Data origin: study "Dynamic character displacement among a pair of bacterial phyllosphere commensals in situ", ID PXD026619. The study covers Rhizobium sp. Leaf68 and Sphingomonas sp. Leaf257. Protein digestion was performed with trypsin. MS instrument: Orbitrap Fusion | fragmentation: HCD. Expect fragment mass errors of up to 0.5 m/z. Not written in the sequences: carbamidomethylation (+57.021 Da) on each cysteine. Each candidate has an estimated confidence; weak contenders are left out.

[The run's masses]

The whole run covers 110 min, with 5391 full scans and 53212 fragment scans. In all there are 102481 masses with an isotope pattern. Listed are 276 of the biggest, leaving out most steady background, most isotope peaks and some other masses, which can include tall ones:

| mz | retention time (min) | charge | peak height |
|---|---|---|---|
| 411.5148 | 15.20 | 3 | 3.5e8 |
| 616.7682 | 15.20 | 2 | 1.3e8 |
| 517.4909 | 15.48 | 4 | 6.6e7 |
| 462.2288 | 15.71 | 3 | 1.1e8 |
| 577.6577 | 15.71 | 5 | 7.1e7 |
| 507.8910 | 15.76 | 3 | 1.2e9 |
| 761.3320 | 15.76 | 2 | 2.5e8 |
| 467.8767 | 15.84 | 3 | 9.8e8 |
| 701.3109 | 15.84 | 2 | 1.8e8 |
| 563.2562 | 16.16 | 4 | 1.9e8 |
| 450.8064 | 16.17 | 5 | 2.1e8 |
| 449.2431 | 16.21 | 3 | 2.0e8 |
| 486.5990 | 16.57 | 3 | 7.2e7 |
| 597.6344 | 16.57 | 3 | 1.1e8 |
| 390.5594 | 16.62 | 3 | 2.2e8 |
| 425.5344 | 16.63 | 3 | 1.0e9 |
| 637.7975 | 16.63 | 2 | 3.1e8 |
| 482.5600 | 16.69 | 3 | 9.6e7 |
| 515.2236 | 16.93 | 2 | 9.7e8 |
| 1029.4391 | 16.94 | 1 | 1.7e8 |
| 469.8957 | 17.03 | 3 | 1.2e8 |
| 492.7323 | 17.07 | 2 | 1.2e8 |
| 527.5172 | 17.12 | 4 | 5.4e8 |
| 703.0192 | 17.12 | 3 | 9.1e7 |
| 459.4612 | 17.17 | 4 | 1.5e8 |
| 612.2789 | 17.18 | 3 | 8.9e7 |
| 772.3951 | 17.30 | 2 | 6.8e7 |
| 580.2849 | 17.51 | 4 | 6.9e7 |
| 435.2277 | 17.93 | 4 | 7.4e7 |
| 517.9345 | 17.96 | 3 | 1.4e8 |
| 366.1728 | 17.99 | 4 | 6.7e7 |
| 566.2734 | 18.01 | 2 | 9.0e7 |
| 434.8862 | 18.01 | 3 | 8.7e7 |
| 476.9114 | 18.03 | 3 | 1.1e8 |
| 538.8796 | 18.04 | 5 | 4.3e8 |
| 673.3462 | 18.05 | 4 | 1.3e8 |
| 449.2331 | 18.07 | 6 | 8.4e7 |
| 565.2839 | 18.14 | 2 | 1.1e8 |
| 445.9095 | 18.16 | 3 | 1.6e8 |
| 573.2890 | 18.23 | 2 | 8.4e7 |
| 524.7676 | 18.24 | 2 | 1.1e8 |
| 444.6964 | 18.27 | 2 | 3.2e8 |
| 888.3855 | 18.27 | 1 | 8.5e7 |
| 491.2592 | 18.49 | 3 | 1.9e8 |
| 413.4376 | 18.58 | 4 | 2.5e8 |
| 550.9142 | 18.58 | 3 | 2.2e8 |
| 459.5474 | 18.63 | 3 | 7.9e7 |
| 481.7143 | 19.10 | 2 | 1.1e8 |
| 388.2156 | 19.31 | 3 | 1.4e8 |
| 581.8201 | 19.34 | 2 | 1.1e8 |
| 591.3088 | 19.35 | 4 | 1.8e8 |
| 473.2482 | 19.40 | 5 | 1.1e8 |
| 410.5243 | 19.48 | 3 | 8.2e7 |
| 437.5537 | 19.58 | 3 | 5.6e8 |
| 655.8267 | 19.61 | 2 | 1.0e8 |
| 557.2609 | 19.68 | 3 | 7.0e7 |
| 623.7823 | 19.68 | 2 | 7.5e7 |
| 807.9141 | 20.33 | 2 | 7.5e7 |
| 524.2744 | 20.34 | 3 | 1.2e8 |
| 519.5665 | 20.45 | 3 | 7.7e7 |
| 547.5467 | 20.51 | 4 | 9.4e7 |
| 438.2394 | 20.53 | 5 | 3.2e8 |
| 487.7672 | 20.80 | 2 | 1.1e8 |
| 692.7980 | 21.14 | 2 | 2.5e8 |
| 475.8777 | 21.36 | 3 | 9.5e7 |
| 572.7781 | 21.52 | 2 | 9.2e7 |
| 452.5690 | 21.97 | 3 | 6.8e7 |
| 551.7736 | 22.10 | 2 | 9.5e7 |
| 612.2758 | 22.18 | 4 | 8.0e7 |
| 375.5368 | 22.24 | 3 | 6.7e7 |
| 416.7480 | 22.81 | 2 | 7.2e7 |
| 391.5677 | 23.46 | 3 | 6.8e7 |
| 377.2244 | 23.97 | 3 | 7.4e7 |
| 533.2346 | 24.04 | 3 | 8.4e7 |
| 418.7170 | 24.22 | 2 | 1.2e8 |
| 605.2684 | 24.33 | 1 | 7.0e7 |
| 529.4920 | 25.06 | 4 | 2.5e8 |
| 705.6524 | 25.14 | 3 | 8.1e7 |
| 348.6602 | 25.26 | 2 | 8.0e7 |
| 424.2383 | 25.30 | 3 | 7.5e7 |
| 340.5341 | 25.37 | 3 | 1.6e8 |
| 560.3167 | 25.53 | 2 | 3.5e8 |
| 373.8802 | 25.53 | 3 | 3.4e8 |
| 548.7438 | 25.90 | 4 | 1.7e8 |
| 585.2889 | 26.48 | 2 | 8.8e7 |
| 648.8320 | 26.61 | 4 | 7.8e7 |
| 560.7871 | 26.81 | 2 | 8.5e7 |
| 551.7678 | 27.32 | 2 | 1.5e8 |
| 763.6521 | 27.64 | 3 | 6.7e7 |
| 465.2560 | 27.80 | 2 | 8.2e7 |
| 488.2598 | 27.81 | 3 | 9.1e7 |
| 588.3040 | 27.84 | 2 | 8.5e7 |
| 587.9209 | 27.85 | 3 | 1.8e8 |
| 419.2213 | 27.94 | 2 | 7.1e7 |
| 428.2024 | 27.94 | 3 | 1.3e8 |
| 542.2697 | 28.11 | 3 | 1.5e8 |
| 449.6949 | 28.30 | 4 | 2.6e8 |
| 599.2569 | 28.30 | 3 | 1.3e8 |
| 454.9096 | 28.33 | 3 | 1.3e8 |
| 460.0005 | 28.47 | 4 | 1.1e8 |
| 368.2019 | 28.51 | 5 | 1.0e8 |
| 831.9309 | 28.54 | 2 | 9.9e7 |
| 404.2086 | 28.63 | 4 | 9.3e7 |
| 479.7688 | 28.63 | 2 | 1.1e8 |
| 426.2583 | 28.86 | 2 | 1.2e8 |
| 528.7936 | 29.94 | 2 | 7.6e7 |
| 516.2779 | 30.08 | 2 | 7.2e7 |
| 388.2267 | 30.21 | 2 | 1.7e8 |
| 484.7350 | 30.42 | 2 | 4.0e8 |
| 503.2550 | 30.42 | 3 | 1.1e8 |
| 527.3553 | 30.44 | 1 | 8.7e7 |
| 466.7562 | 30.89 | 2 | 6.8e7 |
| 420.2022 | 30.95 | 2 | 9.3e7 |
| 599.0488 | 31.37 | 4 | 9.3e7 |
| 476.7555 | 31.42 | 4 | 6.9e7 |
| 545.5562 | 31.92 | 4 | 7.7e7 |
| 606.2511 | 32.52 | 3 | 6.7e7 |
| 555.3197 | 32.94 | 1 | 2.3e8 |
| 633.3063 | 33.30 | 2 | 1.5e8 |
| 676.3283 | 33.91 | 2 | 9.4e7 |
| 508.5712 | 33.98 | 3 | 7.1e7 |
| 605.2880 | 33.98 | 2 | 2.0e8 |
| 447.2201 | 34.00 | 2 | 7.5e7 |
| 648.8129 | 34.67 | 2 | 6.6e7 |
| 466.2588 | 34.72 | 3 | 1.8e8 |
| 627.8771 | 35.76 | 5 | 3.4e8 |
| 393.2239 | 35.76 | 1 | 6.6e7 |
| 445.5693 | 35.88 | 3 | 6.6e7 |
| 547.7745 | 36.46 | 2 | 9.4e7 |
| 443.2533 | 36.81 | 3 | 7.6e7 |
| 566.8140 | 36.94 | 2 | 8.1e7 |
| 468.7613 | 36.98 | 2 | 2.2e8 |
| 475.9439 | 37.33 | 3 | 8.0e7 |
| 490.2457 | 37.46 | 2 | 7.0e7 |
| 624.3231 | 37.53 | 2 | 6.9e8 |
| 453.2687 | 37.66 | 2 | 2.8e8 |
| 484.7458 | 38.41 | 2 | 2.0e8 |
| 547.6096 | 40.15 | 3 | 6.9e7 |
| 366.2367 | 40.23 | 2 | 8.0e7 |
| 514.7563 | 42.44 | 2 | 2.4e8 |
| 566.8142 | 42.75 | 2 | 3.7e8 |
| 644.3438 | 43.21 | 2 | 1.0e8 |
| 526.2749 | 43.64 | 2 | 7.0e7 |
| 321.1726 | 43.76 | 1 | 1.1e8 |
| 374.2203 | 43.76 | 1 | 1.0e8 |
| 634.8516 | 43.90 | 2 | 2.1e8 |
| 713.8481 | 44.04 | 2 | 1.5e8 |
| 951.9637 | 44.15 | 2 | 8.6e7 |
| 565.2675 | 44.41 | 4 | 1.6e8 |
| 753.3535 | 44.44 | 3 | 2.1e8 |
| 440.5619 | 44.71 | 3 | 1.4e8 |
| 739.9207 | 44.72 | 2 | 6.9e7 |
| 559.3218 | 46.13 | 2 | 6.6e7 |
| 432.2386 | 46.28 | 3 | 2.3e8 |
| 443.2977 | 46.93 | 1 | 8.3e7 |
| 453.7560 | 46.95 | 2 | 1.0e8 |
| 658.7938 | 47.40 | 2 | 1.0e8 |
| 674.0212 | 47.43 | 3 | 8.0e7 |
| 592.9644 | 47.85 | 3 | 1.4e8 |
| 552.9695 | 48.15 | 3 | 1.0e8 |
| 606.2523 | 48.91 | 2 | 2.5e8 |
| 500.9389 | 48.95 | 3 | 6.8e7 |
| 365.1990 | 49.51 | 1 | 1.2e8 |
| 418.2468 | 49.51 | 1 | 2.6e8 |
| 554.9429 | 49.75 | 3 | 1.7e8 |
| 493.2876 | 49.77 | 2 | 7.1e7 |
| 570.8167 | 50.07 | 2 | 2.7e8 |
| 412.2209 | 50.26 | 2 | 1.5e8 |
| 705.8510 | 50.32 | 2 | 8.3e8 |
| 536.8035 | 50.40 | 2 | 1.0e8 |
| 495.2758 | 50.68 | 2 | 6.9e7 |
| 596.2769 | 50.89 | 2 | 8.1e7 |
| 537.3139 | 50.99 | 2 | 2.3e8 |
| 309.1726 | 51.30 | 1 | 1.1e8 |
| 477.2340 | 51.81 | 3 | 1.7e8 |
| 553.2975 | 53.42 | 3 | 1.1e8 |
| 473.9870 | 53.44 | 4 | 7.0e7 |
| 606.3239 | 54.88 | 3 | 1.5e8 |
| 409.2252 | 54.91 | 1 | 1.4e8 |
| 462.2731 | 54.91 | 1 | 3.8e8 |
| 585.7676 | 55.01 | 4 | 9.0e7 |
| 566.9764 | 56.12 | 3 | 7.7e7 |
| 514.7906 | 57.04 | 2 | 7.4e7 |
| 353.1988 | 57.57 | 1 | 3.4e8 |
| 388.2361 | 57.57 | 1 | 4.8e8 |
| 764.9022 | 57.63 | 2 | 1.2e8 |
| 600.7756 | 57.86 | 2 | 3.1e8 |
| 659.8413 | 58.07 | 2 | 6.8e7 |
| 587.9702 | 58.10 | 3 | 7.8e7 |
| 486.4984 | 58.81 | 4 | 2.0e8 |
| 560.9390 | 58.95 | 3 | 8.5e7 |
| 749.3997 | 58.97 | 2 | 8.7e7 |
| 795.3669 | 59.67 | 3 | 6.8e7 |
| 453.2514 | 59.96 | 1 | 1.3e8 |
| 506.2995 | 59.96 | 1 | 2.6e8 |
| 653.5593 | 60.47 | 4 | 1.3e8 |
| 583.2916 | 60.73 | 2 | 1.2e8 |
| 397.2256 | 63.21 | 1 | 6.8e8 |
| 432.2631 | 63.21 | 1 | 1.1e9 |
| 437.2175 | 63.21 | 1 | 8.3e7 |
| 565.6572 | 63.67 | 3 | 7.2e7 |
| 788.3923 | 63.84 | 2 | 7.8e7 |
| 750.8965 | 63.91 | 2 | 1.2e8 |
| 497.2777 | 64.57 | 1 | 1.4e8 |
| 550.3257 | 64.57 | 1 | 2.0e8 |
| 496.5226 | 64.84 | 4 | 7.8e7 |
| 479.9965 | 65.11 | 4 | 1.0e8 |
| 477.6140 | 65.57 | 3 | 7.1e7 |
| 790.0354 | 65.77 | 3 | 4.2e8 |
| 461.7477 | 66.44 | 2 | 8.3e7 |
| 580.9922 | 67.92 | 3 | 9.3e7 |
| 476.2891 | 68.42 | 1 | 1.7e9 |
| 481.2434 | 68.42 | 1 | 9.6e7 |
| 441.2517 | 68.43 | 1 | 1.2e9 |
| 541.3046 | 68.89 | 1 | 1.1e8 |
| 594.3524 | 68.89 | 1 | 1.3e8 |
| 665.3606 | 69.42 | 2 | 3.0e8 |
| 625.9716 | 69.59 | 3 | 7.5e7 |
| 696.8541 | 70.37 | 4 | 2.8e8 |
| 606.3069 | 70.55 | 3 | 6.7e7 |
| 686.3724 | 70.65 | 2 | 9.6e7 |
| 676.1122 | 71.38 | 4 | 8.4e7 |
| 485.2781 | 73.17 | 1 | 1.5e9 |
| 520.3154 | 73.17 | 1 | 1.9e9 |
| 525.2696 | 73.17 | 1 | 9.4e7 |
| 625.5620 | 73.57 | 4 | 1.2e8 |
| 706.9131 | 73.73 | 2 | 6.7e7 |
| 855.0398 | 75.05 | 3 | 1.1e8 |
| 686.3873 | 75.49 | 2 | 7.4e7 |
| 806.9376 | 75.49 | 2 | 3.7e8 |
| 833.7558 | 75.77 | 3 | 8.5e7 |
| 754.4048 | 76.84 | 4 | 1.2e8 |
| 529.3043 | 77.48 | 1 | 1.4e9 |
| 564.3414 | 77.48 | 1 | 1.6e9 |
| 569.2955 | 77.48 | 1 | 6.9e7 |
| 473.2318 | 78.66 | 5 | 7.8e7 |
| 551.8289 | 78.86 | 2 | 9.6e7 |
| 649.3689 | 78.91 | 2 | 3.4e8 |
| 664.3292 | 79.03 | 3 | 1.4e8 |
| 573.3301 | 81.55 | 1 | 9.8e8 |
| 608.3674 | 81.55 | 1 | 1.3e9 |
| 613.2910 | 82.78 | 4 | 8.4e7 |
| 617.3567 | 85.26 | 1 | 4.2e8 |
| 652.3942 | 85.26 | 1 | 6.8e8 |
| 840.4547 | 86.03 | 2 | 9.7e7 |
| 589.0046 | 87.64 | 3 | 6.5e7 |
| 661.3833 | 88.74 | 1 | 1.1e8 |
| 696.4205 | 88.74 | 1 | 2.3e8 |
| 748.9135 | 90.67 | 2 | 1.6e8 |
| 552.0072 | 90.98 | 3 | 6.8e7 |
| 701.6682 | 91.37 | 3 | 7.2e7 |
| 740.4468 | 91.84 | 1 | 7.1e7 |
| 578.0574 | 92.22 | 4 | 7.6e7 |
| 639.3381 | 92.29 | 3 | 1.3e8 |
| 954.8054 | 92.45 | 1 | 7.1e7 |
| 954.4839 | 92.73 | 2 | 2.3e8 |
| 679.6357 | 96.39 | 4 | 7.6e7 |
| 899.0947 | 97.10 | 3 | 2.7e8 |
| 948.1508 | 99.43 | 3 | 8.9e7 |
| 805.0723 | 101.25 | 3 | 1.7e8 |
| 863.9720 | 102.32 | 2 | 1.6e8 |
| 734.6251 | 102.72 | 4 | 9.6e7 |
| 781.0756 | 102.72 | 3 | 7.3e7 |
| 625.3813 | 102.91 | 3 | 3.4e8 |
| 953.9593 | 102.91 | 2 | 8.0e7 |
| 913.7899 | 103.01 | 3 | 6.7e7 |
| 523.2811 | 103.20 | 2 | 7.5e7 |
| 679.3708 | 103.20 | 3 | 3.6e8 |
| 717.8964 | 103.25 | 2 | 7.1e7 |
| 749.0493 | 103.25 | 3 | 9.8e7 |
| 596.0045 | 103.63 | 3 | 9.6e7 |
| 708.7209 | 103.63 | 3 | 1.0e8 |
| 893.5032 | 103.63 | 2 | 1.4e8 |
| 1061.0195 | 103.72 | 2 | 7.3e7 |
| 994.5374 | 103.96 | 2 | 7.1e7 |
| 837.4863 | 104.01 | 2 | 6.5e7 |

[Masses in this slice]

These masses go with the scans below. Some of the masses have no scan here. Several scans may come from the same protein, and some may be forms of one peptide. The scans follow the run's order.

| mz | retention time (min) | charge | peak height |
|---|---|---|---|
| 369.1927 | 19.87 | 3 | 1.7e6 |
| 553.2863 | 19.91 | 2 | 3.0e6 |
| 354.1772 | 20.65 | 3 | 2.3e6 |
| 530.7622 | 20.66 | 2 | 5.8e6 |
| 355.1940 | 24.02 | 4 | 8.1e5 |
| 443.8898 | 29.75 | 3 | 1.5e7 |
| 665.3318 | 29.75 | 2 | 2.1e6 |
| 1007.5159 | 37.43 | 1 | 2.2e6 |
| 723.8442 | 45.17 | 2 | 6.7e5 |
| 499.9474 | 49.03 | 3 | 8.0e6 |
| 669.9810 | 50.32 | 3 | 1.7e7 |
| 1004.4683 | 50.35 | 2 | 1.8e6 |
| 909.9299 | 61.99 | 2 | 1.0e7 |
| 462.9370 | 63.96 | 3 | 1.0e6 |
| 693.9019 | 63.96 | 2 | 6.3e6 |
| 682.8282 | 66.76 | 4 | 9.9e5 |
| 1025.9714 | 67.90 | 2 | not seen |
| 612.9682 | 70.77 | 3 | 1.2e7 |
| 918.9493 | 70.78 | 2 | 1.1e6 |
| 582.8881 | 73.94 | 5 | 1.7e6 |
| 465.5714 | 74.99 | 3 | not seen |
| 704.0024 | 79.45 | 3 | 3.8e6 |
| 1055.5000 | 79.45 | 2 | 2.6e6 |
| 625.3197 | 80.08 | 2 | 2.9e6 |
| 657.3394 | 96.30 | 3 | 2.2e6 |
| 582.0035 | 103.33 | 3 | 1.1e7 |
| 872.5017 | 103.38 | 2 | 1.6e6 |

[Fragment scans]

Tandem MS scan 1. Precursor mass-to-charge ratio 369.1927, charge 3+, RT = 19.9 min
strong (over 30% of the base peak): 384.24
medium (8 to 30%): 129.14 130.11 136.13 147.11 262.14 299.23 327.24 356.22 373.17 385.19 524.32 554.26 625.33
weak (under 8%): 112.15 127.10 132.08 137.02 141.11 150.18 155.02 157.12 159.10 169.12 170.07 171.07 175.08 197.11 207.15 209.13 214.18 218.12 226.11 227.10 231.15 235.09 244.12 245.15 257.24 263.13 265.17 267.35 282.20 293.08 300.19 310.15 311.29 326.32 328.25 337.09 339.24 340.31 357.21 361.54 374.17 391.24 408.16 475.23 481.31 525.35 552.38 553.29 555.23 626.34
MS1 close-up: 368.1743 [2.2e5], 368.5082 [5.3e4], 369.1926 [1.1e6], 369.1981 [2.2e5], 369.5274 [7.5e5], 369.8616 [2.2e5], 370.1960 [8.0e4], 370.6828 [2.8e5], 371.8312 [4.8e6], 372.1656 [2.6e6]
What it could be:
* RGIGPAYEDK (prob. 99%)
From: Adenylosuccinate synthetase (purA, A0ABU5LM32, Sphingomonas sanguinis)
Annotation: a1 or y1-H2O 129.14 | imm Y 136.13 | y1 147.11 | b2-NH3 197.11 | b2 214.18 | y2-H2O 244.12 | y2-NH3 245.15 | y2 262.14 | a3 299.23 | b3 327.24 | a4 356.22 | y3-H2O 373.17 | b4 384.24 | b4 M+1 385.19 | y3 391.24 | b5 481.31 | b6 552.38 | b6 M+1 553.29 | y4 554.26 | y4 M+1 555.23 | y5 625.33 | y5 M+1 626.34

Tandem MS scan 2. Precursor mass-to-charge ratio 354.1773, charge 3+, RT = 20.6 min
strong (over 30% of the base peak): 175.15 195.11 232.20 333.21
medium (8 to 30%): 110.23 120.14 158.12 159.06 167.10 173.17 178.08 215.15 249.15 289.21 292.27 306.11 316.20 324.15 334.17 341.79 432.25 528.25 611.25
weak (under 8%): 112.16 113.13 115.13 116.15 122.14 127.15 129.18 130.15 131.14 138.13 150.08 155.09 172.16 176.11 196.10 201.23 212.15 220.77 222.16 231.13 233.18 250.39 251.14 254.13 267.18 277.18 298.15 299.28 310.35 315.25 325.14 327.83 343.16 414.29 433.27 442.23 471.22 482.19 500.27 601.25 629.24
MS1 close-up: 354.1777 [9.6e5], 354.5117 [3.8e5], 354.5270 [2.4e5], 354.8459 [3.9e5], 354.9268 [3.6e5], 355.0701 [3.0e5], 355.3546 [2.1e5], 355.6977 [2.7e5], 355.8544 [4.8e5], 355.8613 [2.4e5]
What it could be:
* GHEFGTVTGR (prob. 99%)
From: Adenylosuccinate synthetase (purA, A0ABU5LM32, Sphingomonas sanguinis)
Annotation: imm H 110.23 | imm F 120.14 | y1-NH3 158.12 | a2 or y3++ 167.10 | y1 175.15 | b2 195.11 | y2-NH3 215.15 | y2 232.20 | y5++ 267.18 | b3-H2O or b6-H2O++ 306.11 | y3-NH3 316.20 | b3 324.15 | y3 333.21 | y4-H2O 414.29 | y4 432.25 | y4 M+1 433.27 | b4 471.22 | b5 528.25 | b6-H2O 611.25 | b6 629.24

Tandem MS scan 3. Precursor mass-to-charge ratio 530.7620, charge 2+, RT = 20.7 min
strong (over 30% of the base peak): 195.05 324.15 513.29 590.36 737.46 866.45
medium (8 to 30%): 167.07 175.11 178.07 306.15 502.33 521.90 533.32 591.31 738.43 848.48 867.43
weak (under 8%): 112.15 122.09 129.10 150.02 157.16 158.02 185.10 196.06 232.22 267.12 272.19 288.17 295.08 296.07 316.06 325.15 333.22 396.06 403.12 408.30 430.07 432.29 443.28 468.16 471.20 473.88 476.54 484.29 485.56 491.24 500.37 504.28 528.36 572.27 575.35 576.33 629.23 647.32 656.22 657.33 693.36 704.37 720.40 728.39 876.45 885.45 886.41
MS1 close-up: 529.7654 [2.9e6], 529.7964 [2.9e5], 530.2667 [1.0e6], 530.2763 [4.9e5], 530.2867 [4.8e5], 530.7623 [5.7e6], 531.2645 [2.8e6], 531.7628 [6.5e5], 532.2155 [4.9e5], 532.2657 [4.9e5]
Same neutral mass as scan 2, at another charge and at about the same time. The peaks in common include scan 2's b3, b4, b5, b6, y1, y2, y3 and y4.
What it could be:
* GHEFGTVTGR (prob. 99%)
From: Adenylosuccinate synthetase (purA, A0ABU5LM32, Sphingomonas sanguinis)
Annotation: y1-H2O 157.16 | a2 167.07 | y1 175.11 | b2-NH3 178.07 | b2 195.05 | y2 232.22 | b3-H2O 306.15 | b3 324.15 | y3 333.22 | y4 432.29 | a4 443.28 | b4 471.20 | y9++ 502.33 | p-H2O++ 521.90 | b5 528.36 | y5 533.32 | y6-H2O 572.27 | y6 590.36 | y6 M+1 591.31 | b6 629.23 | y7-NH3 720.40 | b7 728.39 | y7 737.46 | y7 M+1 738.43 | y8-H2O 848.48 | y8 866.45 | y8 M+1 867.43

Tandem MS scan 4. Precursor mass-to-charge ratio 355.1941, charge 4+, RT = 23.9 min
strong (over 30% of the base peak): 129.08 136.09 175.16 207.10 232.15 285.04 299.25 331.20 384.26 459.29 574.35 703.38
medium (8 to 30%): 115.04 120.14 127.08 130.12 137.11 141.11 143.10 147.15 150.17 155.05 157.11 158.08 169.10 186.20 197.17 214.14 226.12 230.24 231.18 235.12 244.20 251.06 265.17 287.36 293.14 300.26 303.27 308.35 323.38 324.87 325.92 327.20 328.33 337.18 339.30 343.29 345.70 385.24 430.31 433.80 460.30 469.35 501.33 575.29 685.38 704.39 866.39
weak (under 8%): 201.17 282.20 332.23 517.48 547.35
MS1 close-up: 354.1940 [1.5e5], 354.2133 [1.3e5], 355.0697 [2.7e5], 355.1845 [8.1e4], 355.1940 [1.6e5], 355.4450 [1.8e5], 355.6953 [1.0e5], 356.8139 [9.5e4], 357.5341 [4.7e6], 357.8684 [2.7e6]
Relative to scan 1, this peptide measures about 312.19 Da heavier. Shared peaks include that scan's b2, b3 and b4. Shifted by that mass: scan 1's y1 to 459.29 (y4 here), y2 to 574.35 (y5 here), y3 to 703.38 (y6 here), y4 to 866.39 (y7 here).
What it could be:
* RGIGPAYEDKVGR (prob. 99%)
From: Adenylosuccinate synthetase (purA, A0ABU5LM32, Sphingomonas sanguinis)
Annotation: a1 129.08 | imm Y 136.09 | y1-H2O 157.11 | y1 175.16 | a2 186.20 | b2 214.14 | y4++ 230.24 | y2 232.15 | a3 299.25 | b3 327.20 | y3 331.20 | b4 384.26 | b4 M+1 385.24 | y7++ 433.80 | y4 459.29 | y4 M+1 460.30 | y8++ 469.35 | y5 574.35 | y5 M+1 575.29 | y6 703.38 | y6 M+1 704.39 | y7 866.39

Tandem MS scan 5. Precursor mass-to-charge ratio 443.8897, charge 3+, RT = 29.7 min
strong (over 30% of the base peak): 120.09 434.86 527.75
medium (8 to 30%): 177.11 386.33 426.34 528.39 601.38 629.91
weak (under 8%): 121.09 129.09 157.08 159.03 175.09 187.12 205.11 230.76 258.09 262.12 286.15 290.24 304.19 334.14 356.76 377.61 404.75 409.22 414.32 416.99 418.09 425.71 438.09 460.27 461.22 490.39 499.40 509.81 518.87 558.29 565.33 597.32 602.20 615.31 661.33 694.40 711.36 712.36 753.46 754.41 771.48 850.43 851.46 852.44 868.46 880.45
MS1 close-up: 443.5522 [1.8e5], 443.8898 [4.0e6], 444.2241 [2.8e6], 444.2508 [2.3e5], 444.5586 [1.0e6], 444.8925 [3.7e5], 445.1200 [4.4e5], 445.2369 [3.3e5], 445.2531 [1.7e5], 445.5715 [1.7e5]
What it could be:
* AGFGEPPVDRER (prob. 99%)
From: Adenylosuccinate synthetase (purA, A0ABU5LM32, Sphingomonas sanguinis)
Annotation: imm F 120.09 | b2 129.09 | y1 175.09 | y3++ 230.76 | y6++ 386.33 | y7-H2O++ 425.71 | y7++ 434.86 | y3 460.27 | y3 M+1 461.22 | y8-H2O++ 490.39 | y8++ 499.40 | y9-H2O++ 518.87 | y9++ 527.75 | y10++ 601.38 | y11++ 629.91 | y6-NH3 754.41 | y6 771.48 | y7-NH3 851.46 | y7-NH3 M+1 852.44

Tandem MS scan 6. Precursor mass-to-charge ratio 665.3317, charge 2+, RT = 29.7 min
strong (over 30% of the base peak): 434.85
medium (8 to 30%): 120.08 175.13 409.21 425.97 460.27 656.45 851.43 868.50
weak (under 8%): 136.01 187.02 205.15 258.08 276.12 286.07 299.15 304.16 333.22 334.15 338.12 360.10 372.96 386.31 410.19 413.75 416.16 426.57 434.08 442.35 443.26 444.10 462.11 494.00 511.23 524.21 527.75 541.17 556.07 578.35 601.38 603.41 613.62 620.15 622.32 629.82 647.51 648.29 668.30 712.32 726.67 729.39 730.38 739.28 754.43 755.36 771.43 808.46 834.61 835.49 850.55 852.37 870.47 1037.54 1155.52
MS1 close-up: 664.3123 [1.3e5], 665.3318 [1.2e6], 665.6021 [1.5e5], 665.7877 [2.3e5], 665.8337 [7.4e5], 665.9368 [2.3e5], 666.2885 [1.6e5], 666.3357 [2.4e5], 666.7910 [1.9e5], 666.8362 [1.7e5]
Same neutral mass as scan 5, at another charge and at about the same time. Shared peaks include that scan's y1, y3, y6, y6++, y7++, y9++, y10++ and y11++.
What it could be:
* AGFGEPPVDRER (prob. 99%)
From: Adenylosuccinate synthetase (purA, A0ABU5LM32, Sphingomonas sanguinis)
Annotation: imm F 120.08 | y1 175.13 | b3-H2O 258.08 | b3 276.12 | y2 304.16 | b4 333.22 | y6++ 386.31 | y7-H2O++ 425.97 | a5 434.08 | y7++ 434.85 | y3-NH3 443.26 | y3 460.27 | b5 462.11 | y9++ 527.75 | b6-H2O 541.17 | y10++ 601.38 | y11++ 629.82 | y6-NH3 754.43 | y6 771.43 | y7-H2O 850.55 | y7-NH3 851.43 | y7 868.50 | b9 870.47 | b11 1155.52

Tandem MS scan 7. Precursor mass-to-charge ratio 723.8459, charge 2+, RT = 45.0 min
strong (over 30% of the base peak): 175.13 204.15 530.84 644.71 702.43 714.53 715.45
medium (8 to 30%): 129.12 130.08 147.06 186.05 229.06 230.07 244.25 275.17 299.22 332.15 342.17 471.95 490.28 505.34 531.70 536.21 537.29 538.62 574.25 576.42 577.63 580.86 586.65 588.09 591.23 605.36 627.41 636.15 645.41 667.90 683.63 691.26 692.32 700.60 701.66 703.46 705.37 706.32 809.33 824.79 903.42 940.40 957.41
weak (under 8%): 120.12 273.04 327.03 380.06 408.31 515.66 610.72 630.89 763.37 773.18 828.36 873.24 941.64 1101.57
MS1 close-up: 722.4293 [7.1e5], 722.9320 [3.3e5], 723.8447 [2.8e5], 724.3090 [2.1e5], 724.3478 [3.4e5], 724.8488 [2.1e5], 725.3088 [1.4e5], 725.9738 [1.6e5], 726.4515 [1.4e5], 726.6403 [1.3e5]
What it could be:
* [+43.0058]-DLDGLREDASGAGK (prob. 85%)
From: Adenylosuccinate synthetase (purA, A0ABU5LM32, Sphingomonas sanguinis)
Annotation: y1-H2O 129.12 | y1 147.06 | y2-H2O 186.05 | y2 204.15 | a2 244.25 | y3 275.17 | y4 332.15 | y6 490.28 | y11++ 530.84 | y7 605.36 | y13++ 644.71 | p-H2O++ 714.53 | b8-NH3 940.40 | b8 957.41

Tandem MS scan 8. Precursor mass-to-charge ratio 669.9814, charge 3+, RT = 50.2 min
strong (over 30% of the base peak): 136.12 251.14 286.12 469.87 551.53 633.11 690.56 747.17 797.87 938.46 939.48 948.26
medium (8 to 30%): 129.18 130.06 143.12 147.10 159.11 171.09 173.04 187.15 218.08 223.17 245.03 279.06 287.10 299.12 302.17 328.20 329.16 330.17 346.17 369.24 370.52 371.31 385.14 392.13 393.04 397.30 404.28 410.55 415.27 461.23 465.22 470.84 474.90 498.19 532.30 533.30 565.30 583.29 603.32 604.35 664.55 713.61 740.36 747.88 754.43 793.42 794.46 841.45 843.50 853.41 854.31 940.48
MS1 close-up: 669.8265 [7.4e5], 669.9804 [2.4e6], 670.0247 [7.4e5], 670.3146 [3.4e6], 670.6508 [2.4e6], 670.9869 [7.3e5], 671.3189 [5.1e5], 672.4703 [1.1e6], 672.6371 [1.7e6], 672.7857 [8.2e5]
What it could be:
* LGDETLDYYPTHAADQAK (prob. 99%)
From: Adenylosuccinate synthetase (purA, A0ABU5LM32, Sphingomonas sanguinis)
Annotation: imm Y 136.12 | a2 143.12 | y1 147.10 | b2 171.09 | y2 218.08 | b3 286.12 | y6++ 302.17 | y3-H2O 328.20 | y3 346.17 | b4 415.27 | y4 461.23 | y9++ 469.87 | b5-H2O or y13+++ 498.19 | y5 532.30 | y10++ 551.53 | y6 603.32 | y11++ 633.11 | y12++ 690.56 | y7 740.36 | y13++ 747.17 | y14++ 797.87 | y8 841.45 | y9 938.46 | y17++ 948.26

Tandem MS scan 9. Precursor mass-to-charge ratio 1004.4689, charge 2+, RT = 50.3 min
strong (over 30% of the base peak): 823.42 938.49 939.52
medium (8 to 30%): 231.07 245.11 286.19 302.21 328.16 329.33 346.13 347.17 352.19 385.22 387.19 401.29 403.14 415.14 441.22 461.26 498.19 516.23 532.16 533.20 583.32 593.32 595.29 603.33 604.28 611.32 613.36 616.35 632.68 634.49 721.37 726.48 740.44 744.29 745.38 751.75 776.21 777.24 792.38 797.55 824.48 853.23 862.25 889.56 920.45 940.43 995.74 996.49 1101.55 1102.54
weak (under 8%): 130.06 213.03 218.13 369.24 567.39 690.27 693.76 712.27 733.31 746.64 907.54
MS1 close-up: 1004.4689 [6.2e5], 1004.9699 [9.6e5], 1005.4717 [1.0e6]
Same neutral mass as scan 8, at another charge and at about the same time. The peaks in common include that scan's y3, y4, y5, y6, y7, y9, y12++ and y14++.
What it could be:
* LGDETLDYYPTHAADQAK (prob. 99%)
From: Adenylosuccinate synthetase (purA, A0ABU5LM32, Sphingomonas sanguinis)
Annotation: y1-NH3 130.06 | y2 218.13 | b3 286.19 | y3-H2O 328.16 | y3 346.13 | a4 387.19 | b4 415.14 | y4 461.26 | b5-H2O 498.19 | b5 516.23 | y5 532.16 | y6 603.33 | b6-H2O 611.32 | y12++ 690.27 | y7 740.44 | b7 744.29 | y14++ 797.55 | y8-H2O 823.42 | y8-H2O M+1 824.48 | b8 907.54 | y9-H2O 920.45 | y9 938.49 | y9 M+1 939.52 | p-H2O++ 995.74 | y10 1101.55 | y10 M+1 1102.54

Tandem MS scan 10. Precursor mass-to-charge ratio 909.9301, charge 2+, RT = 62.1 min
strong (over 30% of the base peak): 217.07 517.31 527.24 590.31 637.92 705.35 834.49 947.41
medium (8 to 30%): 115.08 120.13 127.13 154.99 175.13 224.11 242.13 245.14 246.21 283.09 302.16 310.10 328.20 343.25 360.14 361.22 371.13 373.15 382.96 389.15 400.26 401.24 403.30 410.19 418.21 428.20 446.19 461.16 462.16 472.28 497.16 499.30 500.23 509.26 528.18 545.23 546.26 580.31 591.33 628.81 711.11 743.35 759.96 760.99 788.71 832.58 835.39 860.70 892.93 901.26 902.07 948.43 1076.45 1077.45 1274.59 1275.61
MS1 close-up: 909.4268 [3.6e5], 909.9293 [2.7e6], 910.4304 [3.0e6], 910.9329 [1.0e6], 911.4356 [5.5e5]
What it could be:
* VGSGPFPTELEDETGQR (prob. 99%)
From: Adenylosuccinate synthetase (purA, A0ABU5LM32, Sphingomonas sanguinis)
Annotation: imm F 120.13 | y1 175.13 | b4-H2O 283.09 | y3 360.14 | y4 461.16 | a6 517.31 | b6-H2O 527.24 | b6-H2O M+1 528.18 | b6 545.23 | b6 M+1 546.26 | y5 590.31 | y5 M+1 591.33 | y11++ 637.92 | y6 705.35 | b8 743.35 | y13++ 759.96 | y7 834.49 | y7 M+1 835.39 | y8 947.41 | y8 M+1 948.43 | y9 1076.45 | y9 M+1 1077.45 | y11 1274.59 | y11 M+1 1275.61

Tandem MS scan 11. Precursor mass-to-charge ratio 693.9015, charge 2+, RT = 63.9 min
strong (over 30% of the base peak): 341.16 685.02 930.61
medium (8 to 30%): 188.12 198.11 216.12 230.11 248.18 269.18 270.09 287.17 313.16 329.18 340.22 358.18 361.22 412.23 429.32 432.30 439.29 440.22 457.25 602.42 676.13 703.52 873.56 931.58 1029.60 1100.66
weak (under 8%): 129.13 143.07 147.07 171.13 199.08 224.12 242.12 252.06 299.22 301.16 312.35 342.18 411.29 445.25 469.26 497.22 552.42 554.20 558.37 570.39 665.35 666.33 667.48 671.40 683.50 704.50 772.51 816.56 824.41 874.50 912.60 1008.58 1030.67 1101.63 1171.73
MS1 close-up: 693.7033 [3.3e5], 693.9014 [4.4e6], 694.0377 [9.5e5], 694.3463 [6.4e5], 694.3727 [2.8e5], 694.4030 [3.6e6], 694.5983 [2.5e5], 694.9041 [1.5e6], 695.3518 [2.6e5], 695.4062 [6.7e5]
What it could be:
* QSAAVGGITGIALTK (prob. 99%)
From: Adenylosuccinate synthetase (purA, A0ABU5LM32, Sphingomonas sanguinis)
Annotation: y1-H2O 129.13 | y1 147.07 | a2 188.12 | b2-H2O 198.11 | b2 216.12 | y2-H2O 230.11 | y2 248.18 | b3-H2O 269.18 | b3-NH3 270.09 | b3 287.17 | b4-H2O 340.22 | b4-NH3 341.16 | b4 358.18 | y3 361.22 | a5 429.32 | y4 432.30 | b5-H2O 439.29 | b5 457.25 | b6-NH3 497.22 | b7-NH3 554.20 | y6 602.42 | b8-NH3 667.48 | p-H2O++ 685.02 | y7 703.52 | y7 M+1 704.50 | y8 816.56 | b10-H2O 824.41 | y9 873.56 | y9 M+1 874.50 | y10-H2O 912.60 | y10 930.61 | y10 M+1 931.58 | b12-H2O 1008.58 | y11 1029.60 | y11 M+1 1030.67 | y12 1100.66 | y12 M+1 1101.63 | y13 1171.73

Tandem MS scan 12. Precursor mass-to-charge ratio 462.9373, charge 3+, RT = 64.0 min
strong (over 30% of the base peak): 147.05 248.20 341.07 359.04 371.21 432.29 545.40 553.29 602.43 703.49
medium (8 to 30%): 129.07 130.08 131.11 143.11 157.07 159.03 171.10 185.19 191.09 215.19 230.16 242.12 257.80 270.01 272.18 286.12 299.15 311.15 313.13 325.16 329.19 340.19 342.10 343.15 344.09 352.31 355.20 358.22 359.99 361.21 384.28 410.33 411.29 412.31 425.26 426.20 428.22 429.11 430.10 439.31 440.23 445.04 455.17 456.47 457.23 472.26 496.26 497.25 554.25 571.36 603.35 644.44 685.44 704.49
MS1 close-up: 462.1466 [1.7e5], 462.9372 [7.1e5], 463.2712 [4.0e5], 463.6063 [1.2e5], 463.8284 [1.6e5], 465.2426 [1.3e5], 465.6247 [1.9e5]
Same neutral mass as scan 11, at another charge and at about the same time. Shared peaks include that scan's b4, y1, y2, y3, y4, y6 and y7.
What it could be:
* QSAAVGGITGIALTK (prob. 99%)
From: Adenylosuccinate synthetase (purA, A0ABU5LM32, Sphingomonas sanguinis)
Annotation: y1 147.05 | y2-H2O 230.16 | y2 248.20 | b4-H2O 340.19 | y7++ 352.31 | b4 358.22 | y3 361.21 | y4 432.29 | b5-H2O 439.31 | b6-H2O 496.26 | b6-NH3 497.25 | y5 545.40 | b7-H2O 553.29 | b7-H2O M+1 554.25 | b7 571.36 | y6 602.43 | y6 M+1 603.35 | y7 703.49 | y7 M+1 704.49

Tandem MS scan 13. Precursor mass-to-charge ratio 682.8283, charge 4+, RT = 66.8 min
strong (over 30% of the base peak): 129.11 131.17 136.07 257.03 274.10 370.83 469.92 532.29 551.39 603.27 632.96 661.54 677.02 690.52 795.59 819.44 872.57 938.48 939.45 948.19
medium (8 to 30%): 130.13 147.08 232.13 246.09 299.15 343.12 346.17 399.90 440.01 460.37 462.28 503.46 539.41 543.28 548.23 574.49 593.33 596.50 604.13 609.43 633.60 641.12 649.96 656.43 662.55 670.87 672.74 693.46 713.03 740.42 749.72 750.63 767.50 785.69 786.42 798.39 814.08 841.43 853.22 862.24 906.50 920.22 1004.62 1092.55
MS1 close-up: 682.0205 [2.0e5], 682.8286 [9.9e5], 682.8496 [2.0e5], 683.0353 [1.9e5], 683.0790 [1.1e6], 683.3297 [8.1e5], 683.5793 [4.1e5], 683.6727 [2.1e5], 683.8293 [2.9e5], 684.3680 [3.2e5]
Against scan 9, the neutral mass is about 720.36 Da heavier. Shared peaks include scan 9's y3, y5, y6, y7, y9 and y12++.
What it could be:
* ICVGYKLGDETLDYYPTHAADQAK (prob. 99%)
From: Adenylosuccinate synthetase (purA, A0ABU5LM32, Sphingomonas sanguinis)
Annotation: y1-H2O 129.11 | imm Y 136.07 | y1 147.08 | a2 246.09 | b2 274.10 | y3 346.17 | y7++ 370.83 | y9++ 469.92 | y5 532.29 | y10++ 551.39 | b5 593.33 | y6 603.27 | y12++ 690.52 | y19+++ 713.03 | y7 740.42 | y22+++ 819.44 | y8 841.43 | y15++ 862.24 | y23+++ 872.57 | y9 938.48 | y9 M+1 939.45 | y17++ 948.19 | y18++ 1004.62

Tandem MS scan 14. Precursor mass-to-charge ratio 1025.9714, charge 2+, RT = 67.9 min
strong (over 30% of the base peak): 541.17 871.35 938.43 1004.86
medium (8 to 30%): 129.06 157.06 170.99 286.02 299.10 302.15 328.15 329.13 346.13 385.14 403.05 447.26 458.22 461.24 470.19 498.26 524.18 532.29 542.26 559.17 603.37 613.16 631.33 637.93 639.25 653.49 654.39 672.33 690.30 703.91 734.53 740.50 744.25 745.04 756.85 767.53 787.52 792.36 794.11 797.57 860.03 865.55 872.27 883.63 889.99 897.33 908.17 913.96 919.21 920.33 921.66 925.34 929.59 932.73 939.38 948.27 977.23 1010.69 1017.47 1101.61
Against scan 9, the neutral mass is about 43.00 Da heavier. Shared peaks include that scan's y4, y5, y6, y7, y9, y10, y12++ and y14++. Moved by the same mass: scan 9's b3 to 329.13, b4 to 458.22, b5 to 559.17, b7 to 787.52.
What it could be:
* [+43.0058]-LGDETLDYYPTHAADQAK (prob. 80%)
From: Adenylosuccinate synthetase (purA, A0ABU5LM32, Sphingomonas sanguinis), if the peptide is right
Annotation: a1 or y1-H2O 129.06 | b1 157.06 | y3-H2O 328.15 | b3 329.13 | y3 346.13 | b4 458.22 | y4 461.24 | y5 532.29 | b5-H2O 541.17 | b5-H2O M+1 542.26 | b5 559.17 | y6 603.37 | b6-H2O 654.39 | b6 672.33 | y12++ 690.30 | y7 740.50 | b7 787.52 | y14++ 797.57 | y9 938.43 | y9 M+1 939.38 | y10 1101.61

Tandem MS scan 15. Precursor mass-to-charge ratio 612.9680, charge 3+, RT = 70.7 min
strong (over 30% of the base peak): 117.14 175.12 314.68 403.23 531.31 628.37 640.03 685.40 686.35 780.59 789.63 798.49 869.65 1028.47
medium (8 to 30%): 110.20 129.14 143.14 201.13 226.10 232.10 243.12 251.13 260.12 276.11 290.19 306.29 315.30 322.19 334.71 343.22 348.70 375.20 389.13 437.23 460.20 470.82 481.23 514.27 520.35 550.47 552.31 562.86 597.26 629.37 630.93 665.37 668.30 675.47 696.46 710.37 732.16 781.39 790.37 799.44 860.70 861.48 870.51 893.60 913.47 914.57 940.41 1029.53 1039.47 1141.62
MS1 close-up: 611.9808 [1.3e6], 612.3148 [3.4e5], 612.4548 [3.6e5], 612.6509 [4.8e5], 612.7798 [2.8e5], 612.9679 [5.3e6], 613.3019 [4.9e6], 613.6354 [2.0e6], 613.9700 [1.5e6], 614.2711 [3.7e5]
What it could be:
* VCDLAHLDDLGPQLDR (prob. 99%)
From: Adenylosuccinate synthetase (purA, A0ABU5LM32, Sphingomonas sanguinis)
Annotation: imm H 110.20 | y1 175.12 | a2 232.10 | b2 260.12 | y2 290.19 | y5++ 314.68 | y6++ 343.22 | b6++ 348.70 | b3 375.20 | y3 403.23 | a4 460.20 | y4-NH3 514.27 | b9++ 520.35 | y4 531.31 | y5 628.37 | y5 M+1 629.37 | y11-H2O++ 630.93 | y11++ 640.03 | y6-NH3 or a6 668.30 | y12++ 675.47 | y6 685.40 | y6 M+1 686.35 | b6 696.46 | y13++ 732.16 | y14++ 789.63 | y7 798.49 | y7 M+1 799.44 | y15++ 869.65 | y8 913.47 | y8 M+1 914.57 | y9 1028.47 | y9 M+1 1029.53 | b9 1039.47 | y10 1141.62

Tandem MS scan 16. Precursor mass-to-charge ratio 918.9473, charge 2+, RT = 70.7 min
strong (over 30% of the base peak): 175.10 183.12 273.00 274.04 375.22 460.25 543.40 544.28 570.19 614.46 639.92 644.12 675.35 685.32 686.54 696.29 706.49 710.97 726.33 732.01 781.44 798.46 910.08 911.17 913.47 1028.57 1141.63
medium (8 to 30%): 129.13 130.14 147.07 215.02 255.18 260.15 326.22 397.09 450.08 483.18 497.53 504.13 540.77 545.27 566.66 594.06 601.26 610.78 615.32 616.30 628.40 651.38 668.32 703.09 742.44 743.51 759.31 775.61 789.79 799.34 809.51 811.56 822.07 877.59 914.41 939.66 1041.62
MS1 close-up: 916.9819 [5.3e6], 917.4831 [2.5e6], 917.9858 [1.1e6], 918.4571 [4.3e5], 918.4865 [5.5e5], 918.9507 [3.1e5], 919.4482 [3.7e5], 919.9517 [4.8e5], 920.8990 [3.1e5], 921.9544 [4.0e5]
Same neutral mass as scan 15, at another charge and at about the same time. Recurring here: that scan's y6, y7, y8, y9, y10, y11++, y12++ and y13++.
What it could be:
* VCDLAHLDDLGPQLDR (prob. 99%)
From: Adenylosuccinate synthetase (purA, A0ABU5LM32, Sphingomonas sanguinis)
Annotation: y1 175.10 | b2 260.15 | b3 375.22 | a4 460.25 | y5 628.40 | y11++ 639.92 | a6 or y6-NH3 668.32 | y12++ 675.35 | y6 685.32 | b6 696.29 | y13++ 732.01 | a7 or y7-NH3 781.44 | y7 798.46 | y7 M+1 799.34 | b7 809.51 | p-H2O++ 910.08 | y8 913.47 | y8 M+1 914.41 | y9 1028.57 | y10 1141.63

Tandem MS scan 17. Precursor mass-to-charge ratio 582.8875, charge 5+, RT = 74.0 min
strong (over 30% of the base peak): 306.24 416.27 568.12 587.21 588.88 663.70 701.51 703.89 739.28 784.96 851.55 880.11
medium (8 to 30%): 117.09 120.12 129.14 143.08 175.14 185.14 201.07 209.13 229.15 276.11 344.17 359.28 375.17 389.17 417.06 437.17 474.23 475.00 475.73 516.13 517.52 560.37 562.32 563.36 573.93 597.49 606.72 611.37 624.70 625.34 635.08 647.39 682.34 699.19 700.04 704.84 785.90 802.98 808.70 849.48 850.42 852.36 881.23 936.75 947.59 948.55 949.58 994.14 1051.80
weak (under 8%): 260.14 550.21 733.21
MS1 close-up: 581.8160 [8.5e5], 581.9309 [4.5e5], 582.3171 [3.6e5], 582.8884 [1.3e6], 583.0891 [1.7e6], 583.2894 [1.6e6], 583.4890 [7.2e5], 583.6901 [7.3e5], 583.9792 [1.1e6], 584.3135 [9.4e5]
Relative to scan 15, the neutral mass is about 1073.52 Da heavier. The peaks in common include that scan's b2, b3 and y1. Moved by the same mass, divided by the ion's charge: that scan's y5++ to 851.55 (y14++ here), y6++ to 880.11 (y15++ here).
What it could be:
* VCDLAHLDDLGPQLDRLCAHHDALR (prob. 99%)
From: Adenylosuccinate synthetase (purA, A0ABU5LM32, Sphingomonas sanguinis)
Annotation: y1 175.14 | b2 260.14 | y5++ 306.24 | y3 359.28 | b3 375.17 | y4 474.23 | y14+++ 568.12 | y15+++ 587.21 | y5 611.37 | y11++ 682.34 | y18+++ 701.51 | y19-H2O+++ 733.21 | y12++ or y19+++ 739.28 | y20+++ 784.96 | y13++ 802.98 | y21+++ 808.70 | y14++ 851.55 | y15++ 880.11 | y16++ 936.75 | y17++ 994.14 | y18++ 1051.80

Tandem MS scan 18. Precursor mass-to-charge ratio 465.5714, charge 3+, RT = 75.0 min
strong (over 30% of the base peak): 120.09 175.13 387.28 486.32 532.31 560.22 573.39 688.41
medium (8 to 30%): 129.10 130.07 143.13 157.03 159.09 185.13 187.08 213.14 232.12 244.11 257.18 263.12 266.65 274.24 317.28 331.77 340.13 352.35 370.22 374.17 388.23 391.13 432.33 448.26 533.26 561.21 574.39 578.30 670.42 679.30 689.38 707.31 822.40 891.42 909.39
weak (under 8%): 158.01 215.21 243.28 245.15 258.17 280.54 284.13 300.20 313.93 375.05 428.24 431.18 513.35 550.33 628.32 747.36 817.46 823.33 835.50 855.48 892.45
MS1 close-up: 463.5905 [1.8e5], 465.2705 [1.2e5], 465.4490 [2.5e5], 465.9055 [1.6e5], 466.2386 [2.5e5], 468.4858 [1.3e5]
What it could be:
* RCGWFDSVLVR (prob. 99%)
From: Adenylosuccinate synthetase (purA, A0ABU5LM32, Sphingomonas sanguinis)
Annotation: imm F 120.09 | a1 129.10 | imm W 159.09 | y1 175.13 | y2-NH3 257.18 | y2 274.24 | b4++ 280.54 | b2-NH3 300.20 | b2 317.28 | y3-NH3 370.22 | b3 374.17 | b3 M+1 375.05 | y3 387.28 | y3 M+1 388.23 | y4 486.32 | b4 560.22 | y5 573.39 | y5 M+1 574.39 | y6-H2O 670.42 | y6 688.41 | y6 M+1 689.38 | b5 707.31 | y7-H2O 817.46 | b6 822.40 | b6 M+1 823.33 | y7 835.50 | b7 909.39

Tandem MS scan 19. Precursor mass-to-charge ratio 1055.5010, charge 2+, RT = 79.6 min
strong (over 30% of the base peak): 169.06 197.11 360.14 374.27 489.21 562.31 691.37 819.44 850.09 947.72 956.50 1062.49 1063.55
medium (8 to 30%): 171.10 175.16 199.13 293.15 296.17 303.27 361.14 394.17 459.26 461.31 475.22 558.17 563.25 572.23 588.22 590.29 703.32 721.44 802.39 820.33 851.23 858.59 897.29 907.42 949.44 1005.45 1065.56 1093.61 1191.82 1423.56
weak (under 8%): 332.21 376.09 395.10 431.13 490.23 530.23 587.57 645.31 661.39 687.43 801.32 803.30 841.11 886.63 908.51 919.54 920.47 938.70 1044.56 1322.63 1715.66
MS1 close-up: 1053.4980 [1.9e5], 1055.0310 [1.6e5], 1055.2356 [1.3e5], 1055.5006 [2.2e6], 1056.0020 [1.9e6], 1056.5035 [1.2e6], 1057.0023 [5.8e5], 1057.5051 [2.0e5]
What it could be:
* VVPVYETMEGWQESTAGAR (prob. 99%)
From: Adenylosuccinate synthetase (purA, A0ABU5LM32, Sphingomonas sanguinis)
Annotation: a2 171.10 | y1 175.16 | b2 199.13 | b3 296.17 | y3 303.27 | y4 374.27 | y5 475.22 | a5 530.23 | b5 558.17 | y6 562.31 | y6 M+1 563.25 | b6 687.43 | y7 691.37 | y13-H2O++ 703.32 | y8-H2O 801.32 | y8-NH3 802.39 | y8-NH3 M+1 803.30 | y8 819.44 | y8 M+1 820.33 | y15++ 858.59 | b8 919.54 | y17++ 956.50 | y9 1005.45 | y10-H2O 1044.56 | y10 1062.49 | y10 M+1 1063.55 | y12 1322.63 | y13 1423.56 | y15 1715.66

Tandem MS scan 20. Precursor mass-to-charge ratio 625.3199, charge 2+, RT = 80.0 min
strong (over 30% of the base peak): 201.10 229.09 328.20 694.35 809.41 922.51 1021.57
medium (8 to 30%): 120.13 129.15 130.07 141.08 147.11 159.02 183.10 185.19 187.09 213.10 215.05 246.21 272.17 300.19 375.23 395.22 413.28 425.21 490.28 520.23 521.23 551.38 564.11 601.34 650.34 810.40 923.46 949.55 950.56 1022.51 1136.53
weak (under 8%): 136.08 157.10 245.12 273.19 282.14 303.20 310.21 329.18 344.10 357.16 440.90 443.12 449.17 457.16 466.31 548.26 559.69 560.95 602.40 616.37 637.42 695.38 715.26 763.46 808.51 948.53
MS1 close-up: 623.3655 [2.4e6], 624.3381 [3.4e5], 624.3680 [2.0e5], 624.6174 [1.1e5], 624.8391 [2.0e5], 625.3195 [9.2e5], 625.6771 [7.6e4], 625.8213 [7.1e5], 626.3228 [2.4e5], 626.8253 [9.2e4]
What it could be:
* IDVLDGFDEVK (prob. 99%)
From: Adenylosuccinate synthetase (purA, A0ABU5LM32, Sphingomonas sanguinis)
Annotation: imm F 120.13 | y1-H2O 129.15 | y1 147.11 | a2 201.10 | b2 229.09 | y2 246.21 | a3 300.19 | b3-H2O 310.21 | b3 328.20 | y3-H2O 357.16 | y3 375.23 | a4 413.28 | y4 490.28 | p-H2O++ 616.37 | y5 637.42 | y6 694.35 | y6 M+1 695.38 | y7 809.41 | y7 M+1 810.40 | y8 922.51 | y8 M+1 923.46 | y9 1021.57 | y9 M+1 1022.51 | y10 1136.53

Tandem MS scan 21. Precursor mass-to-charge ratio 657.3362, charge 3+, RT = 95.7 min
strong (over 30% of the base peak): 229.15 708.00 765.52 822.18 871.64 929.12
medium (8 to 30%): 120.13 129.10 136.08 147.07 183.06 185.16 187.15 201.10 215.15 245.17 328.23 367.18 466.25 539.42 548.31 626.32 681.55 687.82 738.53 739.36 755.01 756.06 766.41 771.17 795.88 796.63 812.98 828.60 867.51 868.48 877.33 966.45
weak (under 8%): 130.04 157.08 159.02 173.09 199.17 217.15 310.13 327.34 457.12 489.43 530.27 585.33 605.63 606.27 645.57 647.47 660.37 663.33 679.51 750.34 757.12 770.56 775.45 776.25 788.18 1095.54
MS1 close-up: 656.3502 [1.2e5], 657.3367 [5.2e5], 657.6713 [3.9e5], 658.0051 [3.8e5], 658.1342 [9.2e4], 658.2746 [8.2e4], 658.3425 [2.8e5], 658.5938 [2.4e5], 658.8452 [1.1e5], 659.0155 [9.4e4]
Relative to scan 20, this peptide measures about 720.36 Da heavier. The peaks in common include scan 20's b2, b3 and y1. Moved by the same mass: scan 20's y2 to 966.45 (y8 here), y3 to 1095.54 (y9 here).
What it could be:
* IDVLDGFDEVKICVGYK (prob. 99%)
From: Adenylosuccinate synthetase (purA, A0ABU5LM32, Sphingomonas sanguinis)
Annotation: imm F 120.13 | y1-H2O 129.10 | imm Y 136.08 | y1 147.07 | a2 201.10 | b2 229.15 | b3 328.23 | y3 367.18 | y4 466.25 | y9-H2O++ 539.42 | y9++ or y14+++ 548.31 | a6 585.33 | y5 626.32 | y11++ 679.51 | y12++ 708.00 | y6 739.36 | y13++ 765.52 | y14-H2O++ 812.98 | y14++ 822.18 | y7 867.51 | y7 M+1 868.48 | y15++ 871.64 | y16++ 929.12 | y8 966.45 | y9 1095.54

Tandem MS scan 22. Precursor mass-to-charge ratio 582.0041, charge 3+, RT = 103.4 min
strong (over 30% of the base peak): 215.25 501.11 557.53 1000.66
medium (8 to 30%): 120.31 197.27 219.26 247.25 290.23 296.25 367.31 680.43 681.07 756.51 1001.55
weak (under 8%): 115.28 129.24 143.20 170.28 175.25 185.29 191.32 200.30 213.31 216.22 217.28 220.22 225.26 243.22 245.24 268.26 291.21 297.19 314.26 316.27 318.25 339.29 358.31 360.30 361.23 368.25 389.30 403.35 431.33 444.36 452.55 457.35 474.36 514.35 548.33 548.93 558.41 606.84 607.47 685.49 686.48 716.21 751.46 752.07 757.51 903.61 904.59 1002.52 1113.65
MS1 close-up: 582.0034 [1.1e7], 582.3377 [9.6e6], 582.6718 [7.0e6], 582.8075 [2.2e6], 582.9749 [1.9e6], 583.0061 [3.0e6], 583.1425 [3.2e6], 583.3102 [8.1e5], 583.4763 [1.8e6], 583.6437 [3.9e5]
What it could be:
* EIAAFVLPFAKPVWR (prob. 99%)
From: Adenylosuccinate synthetase (purA, A0ABU5LM32, Sphingomonas sanguinis)
Annotation: imm F 120.31 | y1 175.25 | a2 215.25 | b2-H2O 225.26 | b2 243.22 | b3-H2O 296.25 | b3 314.26 | y2 361.23 | b4-H2O 367.31 | b4-H2O M+1 368.25 | y7++ 452.55 | y8++ 501.11 | b5-H2O 514.35 | y9++ or y4 557.53 | y11++ 680.43 | y5 685.49 | y5 M+1 686.48 | y12++ 716.21 | y13++ 751.46 | y6 756.51 | y6 M+1 757.51 | y7 903.61 | y7 M+1 904.59 | y8 1000.66 | y8 M+1 1001.55 | y9 1113.65

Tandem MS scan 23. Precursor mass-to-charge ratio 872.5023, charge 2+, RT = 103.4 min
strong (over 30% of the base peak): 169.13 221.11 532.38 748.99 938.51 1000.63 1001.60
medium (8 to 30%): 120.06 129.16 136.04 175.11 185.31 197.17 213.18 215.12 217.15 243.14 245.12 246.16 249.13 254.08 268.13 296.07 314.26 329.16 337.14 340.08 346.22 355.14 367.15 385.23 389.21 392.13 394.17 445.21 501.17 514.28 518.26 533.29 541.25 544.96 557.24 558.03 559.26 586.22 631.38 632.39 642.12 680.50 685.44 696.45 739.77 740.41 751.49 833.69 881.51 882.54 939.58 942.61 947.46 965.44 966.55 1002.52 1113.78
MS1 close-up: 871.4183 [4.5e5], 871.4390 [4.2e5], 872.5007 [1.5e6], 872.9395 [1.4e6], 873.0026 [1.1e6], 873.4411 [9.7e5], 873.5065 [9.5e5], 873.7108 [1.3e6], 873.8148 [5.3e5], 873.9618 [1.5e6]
Same neutral mass as scan 22, at another charge and at about the same time. Shared peaks include that scan's b2, b3, y1, y5, y8, y9, y11++ and y13++.
What it could be:
* EIAAFVLPFAKPVWR (prob. 99%)
From: Adenylosuccinate synthetase (purA, A0ABU5LM32, Sphingomonas sanguinis)
Annotation: imm F 120.06 | y1 175.11 | a2 215.12 | b2 243.14 | b3 314.26 | b4-H2O 367.15 | b4 385.23 | b5-H2O 514.28 | b5 532.38 | b5 M+1 533.29 | y4 557.24 | b6 631.38 | y11++ 680.50 | y5 685.44 | y13++ 751.49 | y8 1000.63 | y8 M+1 1001.60 | y9 1113.78

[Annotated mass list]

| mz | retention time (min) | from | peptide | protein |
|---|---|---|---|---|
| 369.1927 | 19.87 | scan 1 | RGIGPAYEDK | purA |
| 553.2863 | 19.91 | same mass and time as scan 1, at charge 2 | RGIGPAYEDK | purA |
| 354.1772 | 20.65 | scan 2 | GHEFGTVTGR | purA |
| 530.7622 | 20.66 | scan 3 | GHEFGTVTGR | purA |
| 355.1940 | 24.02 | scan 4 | RGIGPAYEDKVGR | purA |
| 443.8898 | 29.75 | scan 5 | AGFGEPPVDRER | purA |
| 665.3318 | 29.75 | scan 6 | AGFGEPPVDRER | purA |
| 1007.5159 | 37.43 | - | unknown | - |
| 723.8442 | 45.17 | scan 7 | [+43.0058]-DLDGLREDASGAGK | purA |
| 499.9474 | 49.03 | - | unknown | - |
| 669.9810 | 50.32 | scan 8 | LGDETLDYYPTHAADQAK | purA |
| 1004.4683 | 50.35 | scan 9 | LGDETLDYYPTHAADQAK | purA |
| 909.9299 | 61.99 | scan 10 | VGSGPFPTELEDETGQR | purA |
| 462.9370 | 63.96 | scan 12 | QSAAVGGITGIALTK | purA |
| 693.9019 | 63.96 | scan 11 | QSAAVGGITGIALTK | purA |
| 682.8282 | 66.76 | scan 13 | ICVGYKLGDETLDYYPTHAADQAK | purA |
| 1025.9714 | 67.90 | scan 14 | [+43.0058]-LGDETLDYYPTHAADQAK (uncertain) | purA, if the peptide is right |
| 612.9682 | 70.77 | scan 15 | VCDLAHLDDLGPQLDR | purA |
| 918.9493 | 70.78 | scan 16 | VCDLAHLDDLGPQLDR | purA |
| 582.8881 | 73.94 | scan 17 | VCDLAHLDDLGPQLDRLCAHHDALR | purA |
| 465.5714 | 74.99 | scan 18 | RCGWFDSVLVR | purA |
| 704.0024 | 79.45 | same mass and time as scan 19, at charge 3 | VVPVYETMEGWQESTAGAR | purA |
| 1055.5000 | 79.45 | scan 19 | VVPVYETMEGWQESTAGAR | purA |
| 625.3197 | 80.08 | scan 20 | IDVLDGFDEVK | purA |
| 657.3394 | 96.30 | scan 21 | IDVLDGFDEVKICVGYK | purA |
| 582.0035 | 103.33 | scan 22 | EIAAFVLPFAKPVWR | purA |
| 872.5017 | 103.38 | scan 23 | EIAAFVLPFAKPVWR | purA |

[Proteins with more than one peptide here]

- Scans 1, 2, 3, 4, 5, 6, 7, 8, 9, 10, 11, 12, 13, 15, 16, 17, 18, 19, 20, 21, 22 and 23: 16 peptides of Adenylosuccinate synthetase (purA, A0ABU5LM32, Sphingomonas sanguinis). These scans cover residues 112-125, 131-143, 148-184, 191-205, 272-288, 293-302 and 305-384 of its 429 residues. Scan 14 may belong here too.